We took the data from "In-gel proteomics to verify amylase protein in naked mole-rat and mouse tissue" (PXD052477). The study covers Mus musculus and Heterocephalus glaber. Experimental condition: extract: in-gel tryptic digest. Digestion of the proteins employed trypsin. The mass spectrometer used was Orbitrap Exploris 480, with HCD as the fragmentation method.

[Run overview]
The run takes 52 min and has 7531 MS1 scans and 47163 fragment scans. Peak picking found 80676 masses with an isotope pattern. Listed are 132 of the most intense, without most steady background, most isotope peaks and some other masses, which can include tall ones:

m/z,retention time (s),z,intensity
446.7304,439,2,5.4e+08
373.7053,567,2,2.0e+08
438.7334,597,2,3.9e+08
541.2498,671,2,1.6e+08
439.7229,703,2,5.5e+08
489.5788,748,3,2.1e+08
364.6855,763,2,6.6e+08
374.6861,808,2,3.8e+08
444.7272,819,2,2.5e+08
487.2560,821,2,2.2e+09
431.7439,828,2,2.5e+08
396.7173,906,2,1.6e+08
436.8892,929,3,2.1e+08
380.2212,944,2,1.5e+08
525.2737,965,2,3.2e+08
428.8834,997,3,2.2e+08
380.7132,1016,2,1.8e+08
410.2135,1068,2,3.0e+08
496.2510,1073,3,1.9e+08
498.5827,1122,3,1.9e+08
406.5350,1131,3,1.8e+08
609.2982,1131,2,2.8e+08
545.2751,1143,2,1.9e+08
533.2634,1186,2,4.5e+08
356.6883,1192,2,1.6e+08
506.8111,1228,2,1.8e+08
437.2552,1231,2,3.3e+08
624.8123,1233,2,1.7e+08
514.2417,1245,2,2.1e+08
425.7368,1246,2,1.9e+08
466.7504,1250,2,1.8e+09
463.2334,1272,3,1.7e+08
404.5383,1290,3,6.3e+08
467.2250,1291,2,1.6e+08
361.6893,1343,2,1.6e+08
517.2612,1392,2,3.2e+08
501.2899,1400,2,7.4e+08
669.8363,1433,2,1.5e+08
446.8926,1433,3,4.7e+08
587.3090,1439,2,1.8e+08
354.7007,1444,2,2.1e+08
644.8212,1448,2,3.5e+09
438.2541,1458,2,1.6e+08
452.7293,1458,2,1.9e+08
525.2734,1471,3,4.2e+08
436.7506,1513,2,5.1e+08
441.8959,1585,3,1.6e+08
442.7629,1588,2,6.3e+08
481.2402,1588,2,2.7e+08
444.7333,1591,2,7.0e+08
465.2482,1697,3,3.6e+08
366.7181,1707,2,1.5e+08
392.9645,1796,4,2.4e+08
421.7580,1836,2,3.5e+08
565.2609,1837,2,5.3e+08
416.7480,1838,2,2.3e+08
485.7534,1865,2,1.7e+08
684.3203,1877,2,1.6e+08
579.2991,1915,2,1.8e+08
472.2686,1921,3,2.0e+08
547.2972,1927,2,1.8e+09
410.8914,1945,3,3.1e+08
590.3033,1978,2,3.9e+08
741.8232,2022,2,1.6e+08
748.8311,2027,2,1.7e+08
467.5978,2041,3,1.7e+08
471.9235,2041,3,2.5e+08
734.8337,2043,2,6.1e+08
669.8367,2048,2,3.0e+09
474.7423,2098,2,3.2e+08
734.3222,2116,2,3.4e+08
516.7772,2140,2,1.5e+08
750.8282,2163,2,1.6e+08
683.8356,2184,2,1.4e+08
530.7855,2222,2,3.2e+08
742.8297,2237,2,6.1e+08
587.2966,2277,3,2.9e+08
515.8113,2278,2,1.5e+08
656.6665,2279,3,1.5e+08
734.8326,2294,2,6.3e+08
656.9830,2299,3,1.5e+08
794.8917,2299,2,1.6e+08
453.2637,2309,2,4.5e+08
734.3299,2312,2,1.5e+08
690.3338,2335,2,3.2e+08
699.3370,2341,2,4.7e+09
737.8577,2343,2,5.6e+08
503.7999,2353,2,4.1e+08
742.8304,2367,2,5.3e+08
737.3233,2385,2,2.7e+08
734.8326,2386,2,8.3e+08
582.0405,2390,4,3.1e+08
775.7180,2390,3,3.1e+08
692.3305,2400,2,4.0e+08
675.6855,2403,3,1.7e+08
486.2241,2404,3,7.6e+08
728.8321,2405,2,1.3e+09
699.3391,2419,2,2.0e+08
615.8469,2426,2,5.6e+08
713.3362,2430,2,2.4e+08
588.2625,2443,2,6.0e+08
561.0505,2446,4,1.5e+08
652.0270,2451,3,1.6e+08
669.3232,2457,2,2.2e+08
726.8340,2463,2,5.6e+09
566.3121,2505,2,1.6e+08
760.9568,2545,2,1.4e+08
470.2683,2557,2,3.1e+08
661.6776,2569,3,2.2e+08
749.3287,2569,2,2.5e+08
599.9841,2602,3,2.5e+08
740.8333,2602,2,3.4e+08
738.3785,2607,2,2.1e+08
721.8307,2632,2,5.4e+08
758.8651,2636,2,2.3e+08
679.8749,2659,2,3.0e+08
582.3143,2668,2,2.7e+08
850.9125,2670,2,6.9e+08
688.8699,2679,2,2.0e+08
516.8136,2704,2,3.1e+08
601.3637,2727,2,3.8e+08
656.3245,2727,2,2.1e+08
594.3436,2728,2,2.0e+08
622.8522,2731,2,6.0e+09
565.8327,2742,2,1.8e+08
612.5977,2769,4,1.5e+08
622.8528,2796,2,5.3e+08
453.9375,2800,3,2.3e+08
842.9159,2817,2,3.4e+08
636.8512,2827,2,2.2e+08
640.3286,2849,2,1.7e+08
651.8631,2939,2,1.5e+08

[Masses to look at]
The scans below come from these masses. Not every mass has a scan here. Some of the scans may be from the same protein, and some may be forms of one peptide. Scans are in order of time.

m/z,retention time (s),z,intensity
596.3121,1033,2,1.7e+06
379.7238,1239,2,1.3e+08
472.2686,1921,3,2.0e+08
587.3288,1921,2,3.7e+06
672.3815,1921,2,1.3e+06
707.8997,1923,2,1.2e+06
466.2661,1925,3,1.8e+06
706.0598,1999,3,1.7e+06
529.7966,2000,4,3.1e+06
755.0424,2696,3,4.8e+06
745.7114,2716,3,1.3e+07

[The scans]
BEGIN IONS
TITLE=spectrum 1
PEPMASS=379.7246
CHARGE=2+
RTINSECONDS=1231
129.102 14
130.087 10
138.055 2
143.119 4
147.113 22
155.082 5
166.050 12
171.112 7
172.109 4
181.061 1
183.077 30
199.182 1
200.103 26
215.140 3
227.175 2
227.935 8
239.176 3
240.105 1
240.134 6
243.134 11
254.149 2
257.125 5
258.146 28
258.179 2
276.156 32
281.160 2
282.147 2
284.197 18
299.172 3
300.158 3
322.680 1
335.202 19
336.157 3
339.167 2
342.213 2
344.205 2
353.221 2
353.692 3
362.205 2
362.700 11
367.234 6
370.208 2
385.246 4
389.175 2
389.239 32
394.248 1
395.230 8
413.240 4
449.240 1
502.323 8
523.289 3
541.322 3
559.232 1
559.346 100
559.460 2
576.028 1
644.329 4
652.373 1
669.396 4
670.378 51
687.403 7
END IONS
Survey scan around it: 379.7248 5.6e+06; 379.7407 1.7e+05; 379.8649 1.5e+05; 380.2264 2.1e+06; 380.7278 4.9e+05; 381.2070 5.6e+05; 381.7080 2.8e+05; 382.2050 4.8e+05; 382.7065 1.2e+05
Identified fragments:
| m/z | ion |
|---|---|
| 147.113 | y1 |
| 276.156 | y2 |
| 389.239 | y3 |
| 502.323 | y4 |
| 559.346 | y5 |
| 687.403 | y6 |
| 344.205 | y6++ |
| 200.103 | b2 |
| 257.125 | b3 |
| 370.208 | b4 |
| 129.102 | y1-H2O |
| 130.087 | y1-NH3 |
| 258.146 | y2-H2O |
| 669.396 | y6-H2O |
| 670.378 | y6-NH3 |
| 335.202 | y6-H2O++ |
| 183.077 | b2-NH3 |
| 172.109 | a2 |
| 342.213 | a4 |
| 143.119 | internal GL-CO |
| 171.112 | internal GL |
| 199.182 | internal LL-CO |
| 215.140 | internal LE-CO |
| 227.175 | internal LL |
| 243.134 | internal LE |
| 284.197 | internal GLL |
| 299.172 | internal QGL |
| 413.240 | internal GLLE |
Ranked matches:
  AQGLLEK (95%)

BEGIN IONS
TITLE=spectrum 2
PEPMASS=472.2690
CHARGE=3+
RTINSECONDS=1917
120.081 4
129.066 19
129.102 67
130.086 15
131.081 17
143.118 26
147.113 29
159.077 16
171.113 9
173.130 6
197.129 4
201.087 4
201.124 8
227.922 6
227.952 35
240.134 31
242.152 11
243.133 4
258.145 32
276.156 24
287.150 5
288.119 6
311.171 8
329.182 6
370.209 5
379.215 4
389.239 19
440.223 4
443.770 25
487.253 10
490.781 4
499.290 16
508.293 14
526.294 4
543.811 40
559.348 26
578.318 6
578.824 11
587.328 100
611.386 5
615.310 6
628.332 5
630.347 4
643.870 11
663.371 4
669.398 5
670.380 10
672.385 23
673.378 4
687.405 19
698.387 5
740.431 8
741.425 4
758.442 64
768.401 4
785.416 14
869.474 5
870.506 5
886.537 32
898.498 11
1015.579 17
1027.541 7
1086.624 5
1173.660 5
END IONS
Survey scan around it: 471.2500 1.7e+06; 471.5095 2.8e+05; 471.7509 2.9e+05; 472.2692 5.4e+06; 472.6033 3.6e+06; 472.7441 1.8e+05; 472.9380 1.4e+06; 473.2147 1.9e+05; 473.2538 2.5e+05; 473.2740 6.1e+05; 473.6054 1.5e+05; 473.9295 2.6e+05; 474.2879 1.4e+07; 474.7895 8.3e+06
Against scan 1, this peptide measures about 656.35 Da heavier. Recurring here: scan 1's y1, y2, y3, y5 and y6. Shifted by that mass, divided by the ion's charge: that scan's y6++ to 672.385 (y13++ here).
Identified fragments:
| m/z | ion |
|---|---|
| 147.113 | y1 |
| 276.156 | y2 |
| 389.239 | y3 |
| 559.348 | y5 |
| 687.405 | y6 |
| 758.442 | y7 |
| 886.537 | y8 |
| 443.770 | y8++ |
| 1015.579 | y9 |
| 508.293 | y9++ |
| 1086.624 | y10 |
| 543.811 | y10++ |
| 587.328 | y11++ |
| 643.870 | y12++ |
| 672.385 | y13++ |
| 129.066 | b2 |
| 242.152 | b3 |
| 329.182 | b4 |
| 129.102 | y1-H2O |
| 130.086 | y1-NH3 |
| 258.145 | y2-H2O |
| 669.398 | y6-H2O |
| 670.380 | y6-NH3 |
| 740.431 | y7-H2O |
| 499.290 | y9-H2O++ |
| 578.318 | y11-H2O++ |
| 663.371 | y13-H2O++ |
| 311.171 | b4-H2O |
| 131.081 | internal SA-CO |
| 143.118 | internal GL-CO |
| 159.077 | internal SA |
| 171.113 | internal GL |
| 173.130 | internal LS-CO |
| 201.087 | internal AE |
| 201.124 | internal LS |
| 243.133 | internal LE |
| 288.119 | internal SAE |
| 370.209 | internal AQGL |
Ranked matches:
  AGLSAEKAQGLLEK (99%)

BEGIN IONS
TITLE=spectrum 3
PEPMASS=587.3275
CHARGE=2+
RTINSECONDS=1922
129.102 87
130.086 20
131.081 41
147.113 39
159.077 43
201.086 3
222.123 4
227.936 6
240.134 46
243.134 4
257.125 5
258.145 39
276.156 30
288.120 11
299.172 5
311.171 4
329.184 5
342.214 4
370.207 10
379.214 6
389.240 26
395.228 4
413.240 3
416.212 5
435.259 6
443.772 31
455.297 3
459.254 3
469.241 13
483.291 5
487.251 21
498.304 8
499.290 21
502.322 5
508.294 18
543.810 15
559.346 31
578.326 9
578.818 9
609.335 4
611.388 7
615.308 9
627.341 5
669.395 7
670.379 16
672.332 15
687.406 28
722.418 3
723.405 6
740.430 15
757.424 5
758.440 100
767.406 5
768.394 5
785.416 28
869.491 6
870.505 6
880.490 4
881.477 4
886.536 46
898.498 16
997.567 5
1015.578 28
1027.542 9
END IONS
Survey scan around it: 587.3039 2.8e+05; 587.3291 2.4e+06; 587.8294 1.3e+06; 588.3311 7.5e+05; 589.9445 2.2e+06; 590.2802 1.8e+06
Compared with scan 2, the neutral mass is about 241.14 Da lighter. The two peak together, so the shorter may have broken off the longer in the ion source. Recurring here: scan 2's y5, y6, y7, y8, y8++, y9, y9++ and y10++.
Identified fragments:
| m/z | ion |
|---|---|
| 147.113 | y1 |
| 276.156 | y2 |
| 389.240 | y3 |
| 502.322 | y4 |
| 559.346 | y5 |
| 687.406 | y6 |
| 758.440 | y7 |
| 886.536 | y8 |
| 443.772 | y8++ |
| 1015.578 | y9 |
| 508.294 | y9++ |
| 543.810 | y10++ |
| 159.077 | b2 |
| 288.120 | b3 |
| 416.212 | b4 |
| 487.251 | b5 |
| 615.308 | b6 |
| 672.332 | b7 |
| 785.416 | b8 |
| 898.498 | b9 |
| 1027.542 | b10 |
| 129.102 | y1-H2O |
| 130.086 | y1-NH3 |
| 258.145 | y2-H2O |
| 669.395 | y6-H2O |
| 670.379 | y6-NH3 |
| 740.430 | y7-H2O |
| 435.259 | y8-NH3++ |
| 997.567 | y9-H2O |
| 499.290 | y9-H2O++ |
| 469.241 | b5-H2O |
| 767.406 | b8-H2O |
| 768.394 | b8-NH3 |
| 880.490 | b9-H2O |
| 881.477 | b9-NH3 |
| 131.081 | a2 |
| 459.254 | a5 |
| 757.424 | a8 |
| 870.505 | a9 |
| 578.326 | p-H2O++ |
| 578.818 | p-NH3++ |
| 201.086 | internal AE |
| 243.134 | internal LE |
| 257.125 | internal AQG |
| 299.172 | internal QGL |
| 311.171 | internal AEK-H2O |
| 329.184 | internal AEK |
| 370.207 | internal AQGL |
| 413.240 | internal GLLE |
Ranked matches:
  SAEKAQGLLEK (99%)

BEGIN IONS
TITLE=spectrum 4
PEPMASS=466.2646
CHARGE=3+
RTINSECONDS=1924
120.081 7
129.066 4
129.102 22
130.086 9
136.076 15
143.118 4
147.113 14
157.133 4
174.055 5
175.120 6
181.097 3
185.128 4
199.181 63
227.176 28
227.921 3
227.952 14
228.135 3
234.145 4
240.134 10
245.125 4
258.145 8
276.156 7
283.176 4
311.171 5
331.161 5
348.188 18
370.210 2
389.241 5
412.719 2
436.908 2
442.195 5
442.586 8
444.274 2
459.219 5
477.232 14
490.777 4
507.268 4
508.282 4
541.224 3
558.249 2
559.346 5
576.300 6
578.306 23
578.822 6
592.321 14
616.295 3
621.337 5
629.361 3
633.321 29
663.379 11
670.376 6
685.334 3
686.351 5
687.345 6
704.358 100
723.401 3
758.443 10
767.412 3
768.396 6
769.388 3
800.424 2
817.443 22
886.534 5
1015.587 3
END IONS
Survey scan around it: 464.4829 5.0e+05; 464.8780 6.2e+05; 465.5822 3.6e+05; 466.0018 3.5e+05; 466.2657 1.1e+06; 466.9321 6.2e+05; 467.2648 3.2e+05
Compared with scan 2, this peptide measures about 18.01 Da lighter. The peaks in common include scan 2's b2, y1, y2, y3, y5, y7, y8 and y9. Moved by the same mass, divided by the ion's charge: that scan's b4 to 311.171, y13++ to 663.379.
Identified fragments:
| m/z | ion |
|---|---|
| 147.113 | y1 |
| 276.156 | y2 |
| 389.241 | y3 |
| 559.346 | y5 |
| 758.443 | y7 |
| 886.534 | y8 |
| 1015.587 | y9 |
| 663.379 | y13++ |
| 442.586 | y13+++ |
| 129.066 | b2 |
| 311.171 | b4 |
| 129.102 | y1-H2O |
| 130.086 | y1-NH3 |
| 258.145 | y2-H2O |
| 670.376 | y6-NH3 |
| 621.337 | b7-H2O |
| 283.176 | a4 |
Ranked matches:
  AGLS[Dehydrated]AEKAQGLLEK (70%)
  AGLSAE[Dehydrated]KAQGLLEK (15%)

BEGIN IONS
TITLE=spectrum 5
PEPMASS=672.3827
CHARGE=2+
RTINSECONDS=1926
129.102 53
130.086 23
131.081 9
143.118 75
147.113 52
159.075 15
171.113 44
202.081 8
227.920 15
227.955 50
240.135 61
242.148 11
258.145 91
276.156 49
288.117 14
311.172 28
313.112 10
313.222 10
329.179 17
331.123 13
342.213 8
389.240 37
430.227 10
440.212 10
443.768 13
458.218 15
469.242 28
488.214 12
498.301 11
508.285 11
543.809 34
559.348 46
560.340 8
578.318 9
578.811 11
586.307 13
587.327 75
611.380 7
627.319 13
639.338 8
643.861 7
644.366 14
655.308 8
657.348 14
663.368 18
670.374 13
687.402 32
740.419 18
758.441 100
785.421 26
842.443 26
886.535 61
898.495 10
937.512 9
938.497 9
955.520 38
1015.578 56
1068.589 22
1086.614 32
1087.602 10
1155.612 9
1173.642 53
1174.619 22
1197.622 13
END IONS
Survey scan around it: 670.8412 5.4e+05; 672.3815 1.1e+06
Against scan 2, the neutral mass is about 71.03 Da lighter. The two peak together, so the shorter may have broken off the longer in the ion source. Shared peaks include that scan's y8, y8++, y9, y9++, y10, y10++, y11++ and y12++. Shifted by that mass: that scan's b3 to 171.113 (b2 here), b4 to 258.145 (b3 here).
Identified fragments:
| m/z | ion |
|---|---|
| 147.113 | y1 |
| 276.156 | y2 |
| 389.240 | y3 |
| 559.348 | y5 |
| 687.402 | y6 |
| 758.441 | y7 |
| 886.535 | y8 |
| 443.768 | y8++ |
| 1015.578 | y9 |
| 508.285 | y9++ |
| 1086.614 | y10 |
| 543.809 | y10++ |
| 1173.642 | y11 |
| 587.327 | y11++ |
| 643.861 | y12++ |
| 171.113 | b2 |
| 258.145 | b3 |
| 329.179 | b4 |
| 458.218 | b5 |
| 657.348 | b7 |
| 785.421 | b8 |
| 842.443 | b9 |
| 955.520 | b10 |
| 1068.589 | b11 |
| 129.102 | y1-H2O |
| 130.086 | y1-NH3 |
| 670.374 | y6-NH3 |
| 740.419 | y7-H2O |
| 578.318 | y11-H2O++ |
| 578.811 | y11-NH3++ |
| 240.135 | b3-H2O |
| 311.172 | b4-H2O |
| 440.212 | b5-H2O |
| 639.338 | b7-H2O |
| 937.512 | b10-H2O |
| 938.497 | b10-NH3 |
| 143.118 | a2 |
| 430.227 | a5 |
| 663.368 | p-H2O++ |
| 131.081 | internal SA-CO |
| 159.075 | internal SA |
| 288.117 | internal SAE |
Ranked matches:
  GLSAEKAQGLLEK (99%)

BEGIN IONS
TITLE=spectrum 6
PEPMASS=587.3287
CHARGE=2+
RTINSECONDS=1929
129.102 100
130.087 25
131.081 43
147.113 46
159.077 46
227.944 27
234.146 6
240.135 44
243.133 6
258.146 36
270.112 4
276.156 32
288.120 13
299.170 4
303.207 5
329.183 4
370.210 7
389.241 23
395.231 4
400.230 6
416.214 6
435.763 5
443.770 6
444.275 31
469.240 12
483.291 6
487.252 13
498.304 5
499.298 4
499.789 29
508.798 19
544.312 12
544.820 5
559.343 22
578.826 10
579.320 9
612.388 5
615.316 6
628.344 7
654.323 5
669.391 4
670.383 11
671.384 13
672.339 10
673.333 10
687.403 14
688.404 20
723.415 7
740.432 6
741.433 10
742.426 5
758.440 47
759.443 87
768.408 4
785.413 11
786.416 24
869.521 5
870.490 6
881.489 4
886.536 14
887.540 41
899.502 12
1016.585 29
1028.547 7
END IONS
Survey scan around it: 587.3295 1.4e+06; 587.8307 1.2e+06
The same precursor as scan 3 and at about the same time. Recurring here: scan 3's y1, y2, y3, y5, y6, y7, y8 and y8++.
Identified fragments:
| m/z | ion |
|---|---|
| 147.113 | y1 |
| 276.156 | y2 |
| 389.241 | y3 |
| 559.343 | y5 |
| 687.403 | y6 |
| 758.440 | y7 |
| 886.536 | y8 |
| 443.770 | y8++ |
| 159.077 | b2 |
| 288.120 | b3 |
| 416.214 | b4 |
| 487.252 | b5 |
| 615.316 | b6 |
| 672.339 | b7 |
| 785.413 | b8 |
| 129.102 | y1-H2O |
| 130.087 | y1-NH3 |
| 258.146 | y2-H2O |
| 669.391 | y6-H2O |
| 670.383 | y6-NH3 |
| 740.432 | y7-H2O |
| 270.112 | b3-H2O |
| 469.240 | b5-H2O |
| 654.323 | b7-H2O |
| 131.081 | a2 |
| 243.133 | internal LE |
| 299.170 | internal QGL |
| 329.183 | internal AEK |
| 370.210 | internal AQGL |
Ranked matches:
  SAEKAQGLLEK (99%)

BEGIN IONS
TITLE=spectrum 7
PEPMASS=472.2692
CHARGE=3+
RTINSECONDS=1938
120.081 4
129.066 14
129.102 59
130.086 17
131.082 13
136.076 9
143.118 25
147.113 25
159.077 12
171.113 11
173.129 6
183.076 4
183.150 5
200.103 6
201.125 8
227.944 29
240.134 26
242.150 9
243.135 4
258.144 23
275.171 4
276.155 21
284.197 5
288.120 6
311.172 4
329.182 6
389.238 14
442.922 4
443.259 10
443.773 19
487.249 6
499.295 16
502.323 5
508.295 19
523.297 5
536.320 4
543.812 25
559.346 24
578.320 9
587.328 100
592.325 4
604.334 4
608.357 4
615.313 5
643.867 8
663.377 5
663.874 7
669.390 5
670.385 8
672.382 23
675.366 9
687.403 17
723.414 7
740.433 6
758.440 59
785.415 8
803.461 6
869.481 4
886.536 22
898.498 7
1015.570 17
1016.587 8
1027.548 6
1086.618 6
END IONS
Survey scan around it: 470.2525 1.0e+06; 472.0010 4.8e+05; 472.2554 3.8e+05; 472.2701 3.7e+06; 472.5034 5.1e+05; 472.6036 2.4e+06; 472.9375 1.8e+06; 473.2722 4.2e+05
The same precursor as scan 2 and at about the same time. The peaks in common include scan 2's y8++, y9, y9++, y10, y10++, y11++, y12++ and y13++.
Identified fragments:
| m/z | ion |
|---|---|
| 147.113 | y1 |
| 276.155 | y2 |
| 389.238 | y3 |
| 502.323 | y4 |
| 559.346 | y5 |
| 687.403 | y6 |
| 758.440 | y7 |
| 886.536 | y8 |
| 443.773 | y8++ |
| 1015.570 | y9 |
| 508.295 | y9++ |
| 1086.618 | y10 |
| 543.812 | y10++ |
| 587.328 | y11++ |
| 643.867 | y12++ |
| 672.382 | y13++ |
| 129.066 | b2 |
| 242.150 | b3 |
| 329.182 | b4 |
| 129.102 | y1-H2O |
| 130.086 | y1-NH3 |
| 258.144 | y2-H2O |
| 669.390 | y6-H2O |
| 670.385 | y6-NH3 |
| 740.433 | y7-H2O |
| 578.320 | y11-H2O++ |
| 663.377 | y13-H2O++ |
| 663.874 | y13-NH3++ |
| 311.172 | b4-H2O |
| 131.082 | internal SA-CO |
| 143.118 | internal GL-CO |
| 159.077 | internal SA |
| 171.113 | internal GL |
| 173.129 | internal LS-CO |
| 200.103 | internal AQ |
| 201.125 | internal LS |
| 243.135 | internal LE |
| 284.197 | internal GLL |
| 288.120 | internal SAE |
Ranked matches:
  AGLSAEKAQGLLEK (99%)

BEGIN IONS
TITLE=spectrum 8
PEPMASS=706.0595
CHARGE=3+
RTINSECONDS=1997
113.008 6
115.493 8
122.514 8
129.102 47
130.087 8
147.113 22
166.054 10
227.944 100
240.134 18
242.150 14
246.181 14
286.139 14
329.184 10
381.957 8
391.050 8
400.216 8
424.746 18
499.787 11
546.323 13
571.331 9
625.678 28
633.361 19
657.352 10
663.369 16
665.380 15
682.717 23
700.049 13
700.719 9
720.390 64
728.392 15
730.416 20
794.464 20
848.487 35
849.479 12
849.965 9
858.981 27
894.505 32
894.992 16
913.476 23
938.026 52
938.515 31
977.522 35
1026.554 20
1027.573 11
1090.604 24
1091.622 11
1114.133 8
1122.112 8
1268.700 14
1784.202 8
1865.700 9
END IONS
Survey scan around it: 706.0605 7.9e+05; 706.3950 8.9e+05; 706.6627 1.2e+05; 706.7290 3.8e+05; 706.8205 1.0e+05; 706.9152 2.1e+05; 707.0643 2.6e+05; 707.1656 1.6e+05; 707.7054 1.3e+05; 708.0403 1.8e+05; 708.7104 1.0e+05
Against scan 7, the neutral mass is about 701.37 Da heavier. The peaks in common include scan 7's b3, b4 and y1. Moved by the same mass, divided by the ion's charge: that scan's y2 to 977.522 (y9 here), y3 to 1090.604 (y10 here), y8++ to 794.464 (y15++ here), y9++ to 858.981 (y16++ here), y10++ to 894.505 (y17++ here).
Identified fragments:
| m/z | ion |
|---|---|
| 147.113 | y1 |
| 246.181 | y2 |
| 546.323 | y5 |
| 633.361 | y6 |
| 720.390 | y7 |
| 848.487 | y8 |
| 424.746 | y8++ |
| 977.522 | y9 |
| 1090.604 | y10 |
| 730.416 | y14++ |
| 794.464 | y15++ |
| 858.981 | y16++ |
| 894.505 | y17++ |
| 938.026 | y18++ |
| 625.678 | y18+++ |
| 242.150 | b3 |
| 329.184 | b4 |
| 400.216 | b5 |
| 657.352 | b7 |
| 728.392 | b8 |
| 913.476 | b10 |
| 1026.554 | b11 |
| 1268.700 | b13 |
| 129.102 | y1-H2O |
| 130.087 | y1-NH3 |
| 849.965 | y16-H2O++ |
| 700.049 | p-H2O+++ |
Ranked matches:
  AGLSAEKAQGLLEKSSTAQVK (99%)

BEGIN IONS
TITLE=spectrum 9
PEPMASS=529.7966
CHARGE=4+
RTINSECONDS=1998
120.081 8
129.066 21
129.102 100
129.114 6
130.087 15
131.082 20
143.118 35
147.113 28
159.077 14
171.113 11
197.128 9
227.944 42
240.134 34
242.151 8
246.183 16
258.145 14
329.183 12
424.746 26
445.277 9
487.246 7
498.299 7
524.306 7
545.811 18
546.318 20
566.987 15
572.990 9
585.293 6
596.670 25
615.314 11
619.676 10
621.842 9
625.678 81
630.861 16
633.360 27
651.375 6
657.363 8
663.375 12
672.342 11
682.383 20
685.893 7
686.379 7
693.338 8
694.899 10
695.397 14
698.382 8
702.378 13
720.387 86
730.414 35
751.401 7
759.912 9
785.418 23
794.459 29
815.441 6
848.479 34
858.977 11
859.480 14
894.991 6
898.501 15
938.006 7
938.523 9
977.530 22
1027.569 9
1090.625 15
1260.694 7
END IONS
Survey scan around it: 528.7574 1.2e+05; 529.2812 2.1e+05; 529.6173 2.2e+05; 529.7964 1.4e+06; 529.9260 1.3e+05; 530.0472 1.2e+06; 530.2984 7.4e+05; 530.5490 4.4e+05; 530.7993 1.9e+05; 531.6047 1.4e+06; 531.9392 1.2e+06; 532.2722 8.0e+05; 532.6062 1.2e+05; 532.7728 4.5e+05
Same neutral mass as scan 8, at another charge and at about the same time. Recurring here: that scan's y8++, y9, y10, y14++, y15++, y16++, y18++ and y18+++.
Identified fragments:
| m/z | ion |
|---|---|
| 147.113 | y1 |
| 246.183 | y2 |
| 445.277 | y4 |
| 633.360 | y6 |
| 720.387 | y7 |
| 848.479 | y8 |
| 424.746 | y8++ |
| 977.530 | y9 |
| 1090.625 | y10 |
| 545.811 | y10++ |
| 630.861 | y12++ |
| 694.899 | y13++ |
| 730.414 | y14++ |
| 794.459 | y15++ |
| 858.977 | y16++ |
| 572.990 | y16+++ |
| 596.670 | y17+++ |
| 938.006 | y18++ |
| 625.678 | y18+++ |
| 663.375 | y19+++ |
| 682.383 | y20+++ |
| 129.066 | b2 |
| 242.151 | b3 |
| 329.183 | b4 |
| 657.363 | b7 |
| 129.102 | y1-H2O |
| 130.087 | y1-NH3 |
| 702.378 | y7-H2O |
| 685.893 | y13-H2O++ |
| 686.379 | y13-NH3++ |
| 131.082 | internal SA-CO |
| 143.118 | internal GL-CO |
| 159.077 | internal SA |
| 171.113 | internal GL |
| 240.134 | internal EK-H2O |
| 258.145 | internal EK |
| 546.318 | y10++ isotope |
| 695.397 | y13++ isotope |
| 859.480 | y16++ isotope |
Ranked matches:
  AGLSAEKAQGLLEKSSTAQVK (99%)

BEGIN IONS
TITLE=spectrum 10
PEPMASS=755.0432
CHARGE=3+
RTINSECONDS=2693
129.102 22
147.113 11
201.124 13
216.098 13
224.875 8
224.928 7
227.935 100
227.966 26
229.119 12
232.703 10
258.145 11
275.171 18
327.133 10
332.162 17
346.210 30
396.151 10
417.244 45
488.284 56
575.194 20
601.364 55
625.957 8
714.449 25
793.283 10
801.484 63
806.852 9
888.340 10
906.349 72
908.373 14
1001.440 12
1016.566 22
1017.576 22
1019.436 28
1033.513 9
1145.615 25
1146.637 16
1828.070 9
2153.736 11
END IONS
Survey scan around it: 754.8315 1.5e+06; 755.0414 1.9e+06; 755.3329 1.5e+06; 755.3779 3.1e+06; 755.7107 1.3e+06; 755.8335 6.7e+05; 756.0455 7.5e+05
Identified fragments:
| m/z | ion |
|---|---|
| 147.113 | y1 |
| 275.171 | y2 |
| 346.210 | y3 |
| 417.244 | y4 |
| 488.284 | y5 |
| 601.364 | y6 |
| 714.449 | y7 |
| 801.484 | y8 |
| 1016.566 | y10 |
| 1145.615 | y11 |
| 332.162 | b2 |
| 906.349 | b7 |
| 1019.436 | b8 |
| 129.102 | y1-H2O |
| 258.145 | y2-NH3 |
| 888.340 | b7-H2O |
| 1001.440 | b8-H2O |
| 201.124 | internal SI |
| 216.098 | internal SQ |
| 229.119 | internal DI |
| 1017.576 | y10 isotope |
Ranked matches:
  IW[Dioxidation]SQDEDIVESQSILAAAQK (90%)

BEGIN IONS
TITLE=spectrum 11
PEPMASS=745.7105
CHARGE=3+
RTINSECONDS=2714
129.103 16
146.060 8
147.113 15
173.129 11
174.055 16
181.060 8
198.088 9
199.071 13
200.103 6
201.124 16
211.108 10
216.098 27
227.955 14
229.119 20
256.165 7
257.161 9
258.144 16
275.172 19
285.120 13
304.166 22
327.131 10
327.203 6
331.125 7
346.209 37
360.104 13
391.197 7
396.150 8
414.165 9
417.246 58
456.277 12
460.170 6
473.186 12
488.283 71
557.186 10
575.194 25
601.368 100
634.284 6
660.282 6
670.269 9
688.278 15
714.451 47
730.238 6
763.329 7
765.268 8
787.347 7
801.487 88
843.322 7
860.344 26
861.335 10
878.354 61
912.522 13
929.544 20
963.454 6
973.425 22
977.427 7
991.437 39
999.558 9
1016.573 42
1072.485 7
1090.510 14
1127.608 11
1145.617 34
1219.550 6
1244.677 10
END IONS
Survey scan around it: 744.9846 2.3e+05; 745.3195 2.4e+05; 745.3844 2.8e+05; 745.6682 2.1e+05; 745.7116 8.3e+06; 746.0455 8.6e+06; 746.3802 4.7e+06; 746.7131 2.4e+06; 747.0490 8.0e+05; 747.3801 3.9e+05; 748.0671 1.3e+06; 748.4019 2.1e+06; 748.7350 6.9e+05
Compared with scan 10, the neutral mass is about 28.00 Da lighter. Shared peaks include scan 10's y3, y4, y5, y6, y7, y8, y10 and y11. Shifted by that mass: that scan's b2 to 304.166, b7 to 878.354, b8 to 991.437.
Identified fragments:
| m/z | ion |
|---|---|
| 147.113 | y1 |
| 275.172 | y2 |
| 346.209 | y3 |
| 417.246 | y4 |
| 488.283 | y5 |
| 601.368 | y6 |
| 714.451 | y7 |
| 801.487 | y8 |
| 929.544 | y9 |
| 1016.573 | y10 |
| 1145.617 | y11 |
| 1244.677 | y12 |
| 304.166 | b2 |
| 391.197 | b3 |
| 634.284 | b5 |
| 763.329 | b6 |
| 878.354 | b7 |
| 991.437 | b8 |
| 1090.510 | b9 |
| 1219.550 | b10 |
| 129.103 | y1-H2O |
| 257.161 | y2-H2O |
| 258.144 | y2-NH3 |
| 912.522 | y9-NH3 |
| 1127.608 | y11-H2O |
| 860.344 | b7-H2O |
| 861.335 | b7-NH3 |
| 973.425 | b8-H2O |
| 173.129 | internal SI-CO |
| 198.088 | internal SQ-H2O |
| 200.103 | internal AQ |
| 201.124 | internal SI |
| 216.098 | internal SQ |
| 229.119 | internal DI |
| 256.165 | internal LAA |
| 327.203 | internal LAAA |
| 331.125 | internal SQD |
| 360.104 | internal DED |
| 460.170 | internal SQDE |
| 473.186 | internal DEDI |
Ranked matches:
  IW[Trp->Kynurenin]SQDEDIVESQSILAAAQK (90%)

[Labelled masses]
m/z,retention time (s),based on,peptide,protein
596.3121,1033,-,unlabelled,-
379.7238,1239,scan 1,AQGLLEK,Gstk1
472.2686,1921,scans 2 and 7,AGLSAEKAQGLLEK,Gstk1
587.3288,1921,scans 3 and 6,SAEKAQGLLEK,Gstk1
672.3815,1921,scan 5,GLSAEKAQGLLEK,Gstk1
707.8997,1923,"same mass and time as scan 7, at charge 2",AGLSAEKAQGLLEK,Gstk1
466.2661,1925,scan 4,AGLS[Dehydrated]AEKAQGLLEK (site uncertain),Gstk1
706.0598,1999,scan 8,AGLSAEKAQGLLEKSSTAQVK,Gstk1
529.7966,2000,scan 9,AGLSAEKAQGLLEKSSTAQVK,Gstk1
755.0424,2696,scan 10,IW[Dioxidation]SQDEDIVESQSILAAAQK,Gstk1
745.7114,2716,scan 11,IW[Trp->Kynurenin]SQDEDIVESQSILAAAQK,Gstk1

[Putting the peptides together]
- Scans 1, 2, 3, 4, 5, 6, 7, 8, 9, 10 and 11: 6 peptides of Glutathione S-transferase kappa (Gstk1, G5C2L7, Heterocephalus glaber). These scans cover residues 125-165 of its 226 residues.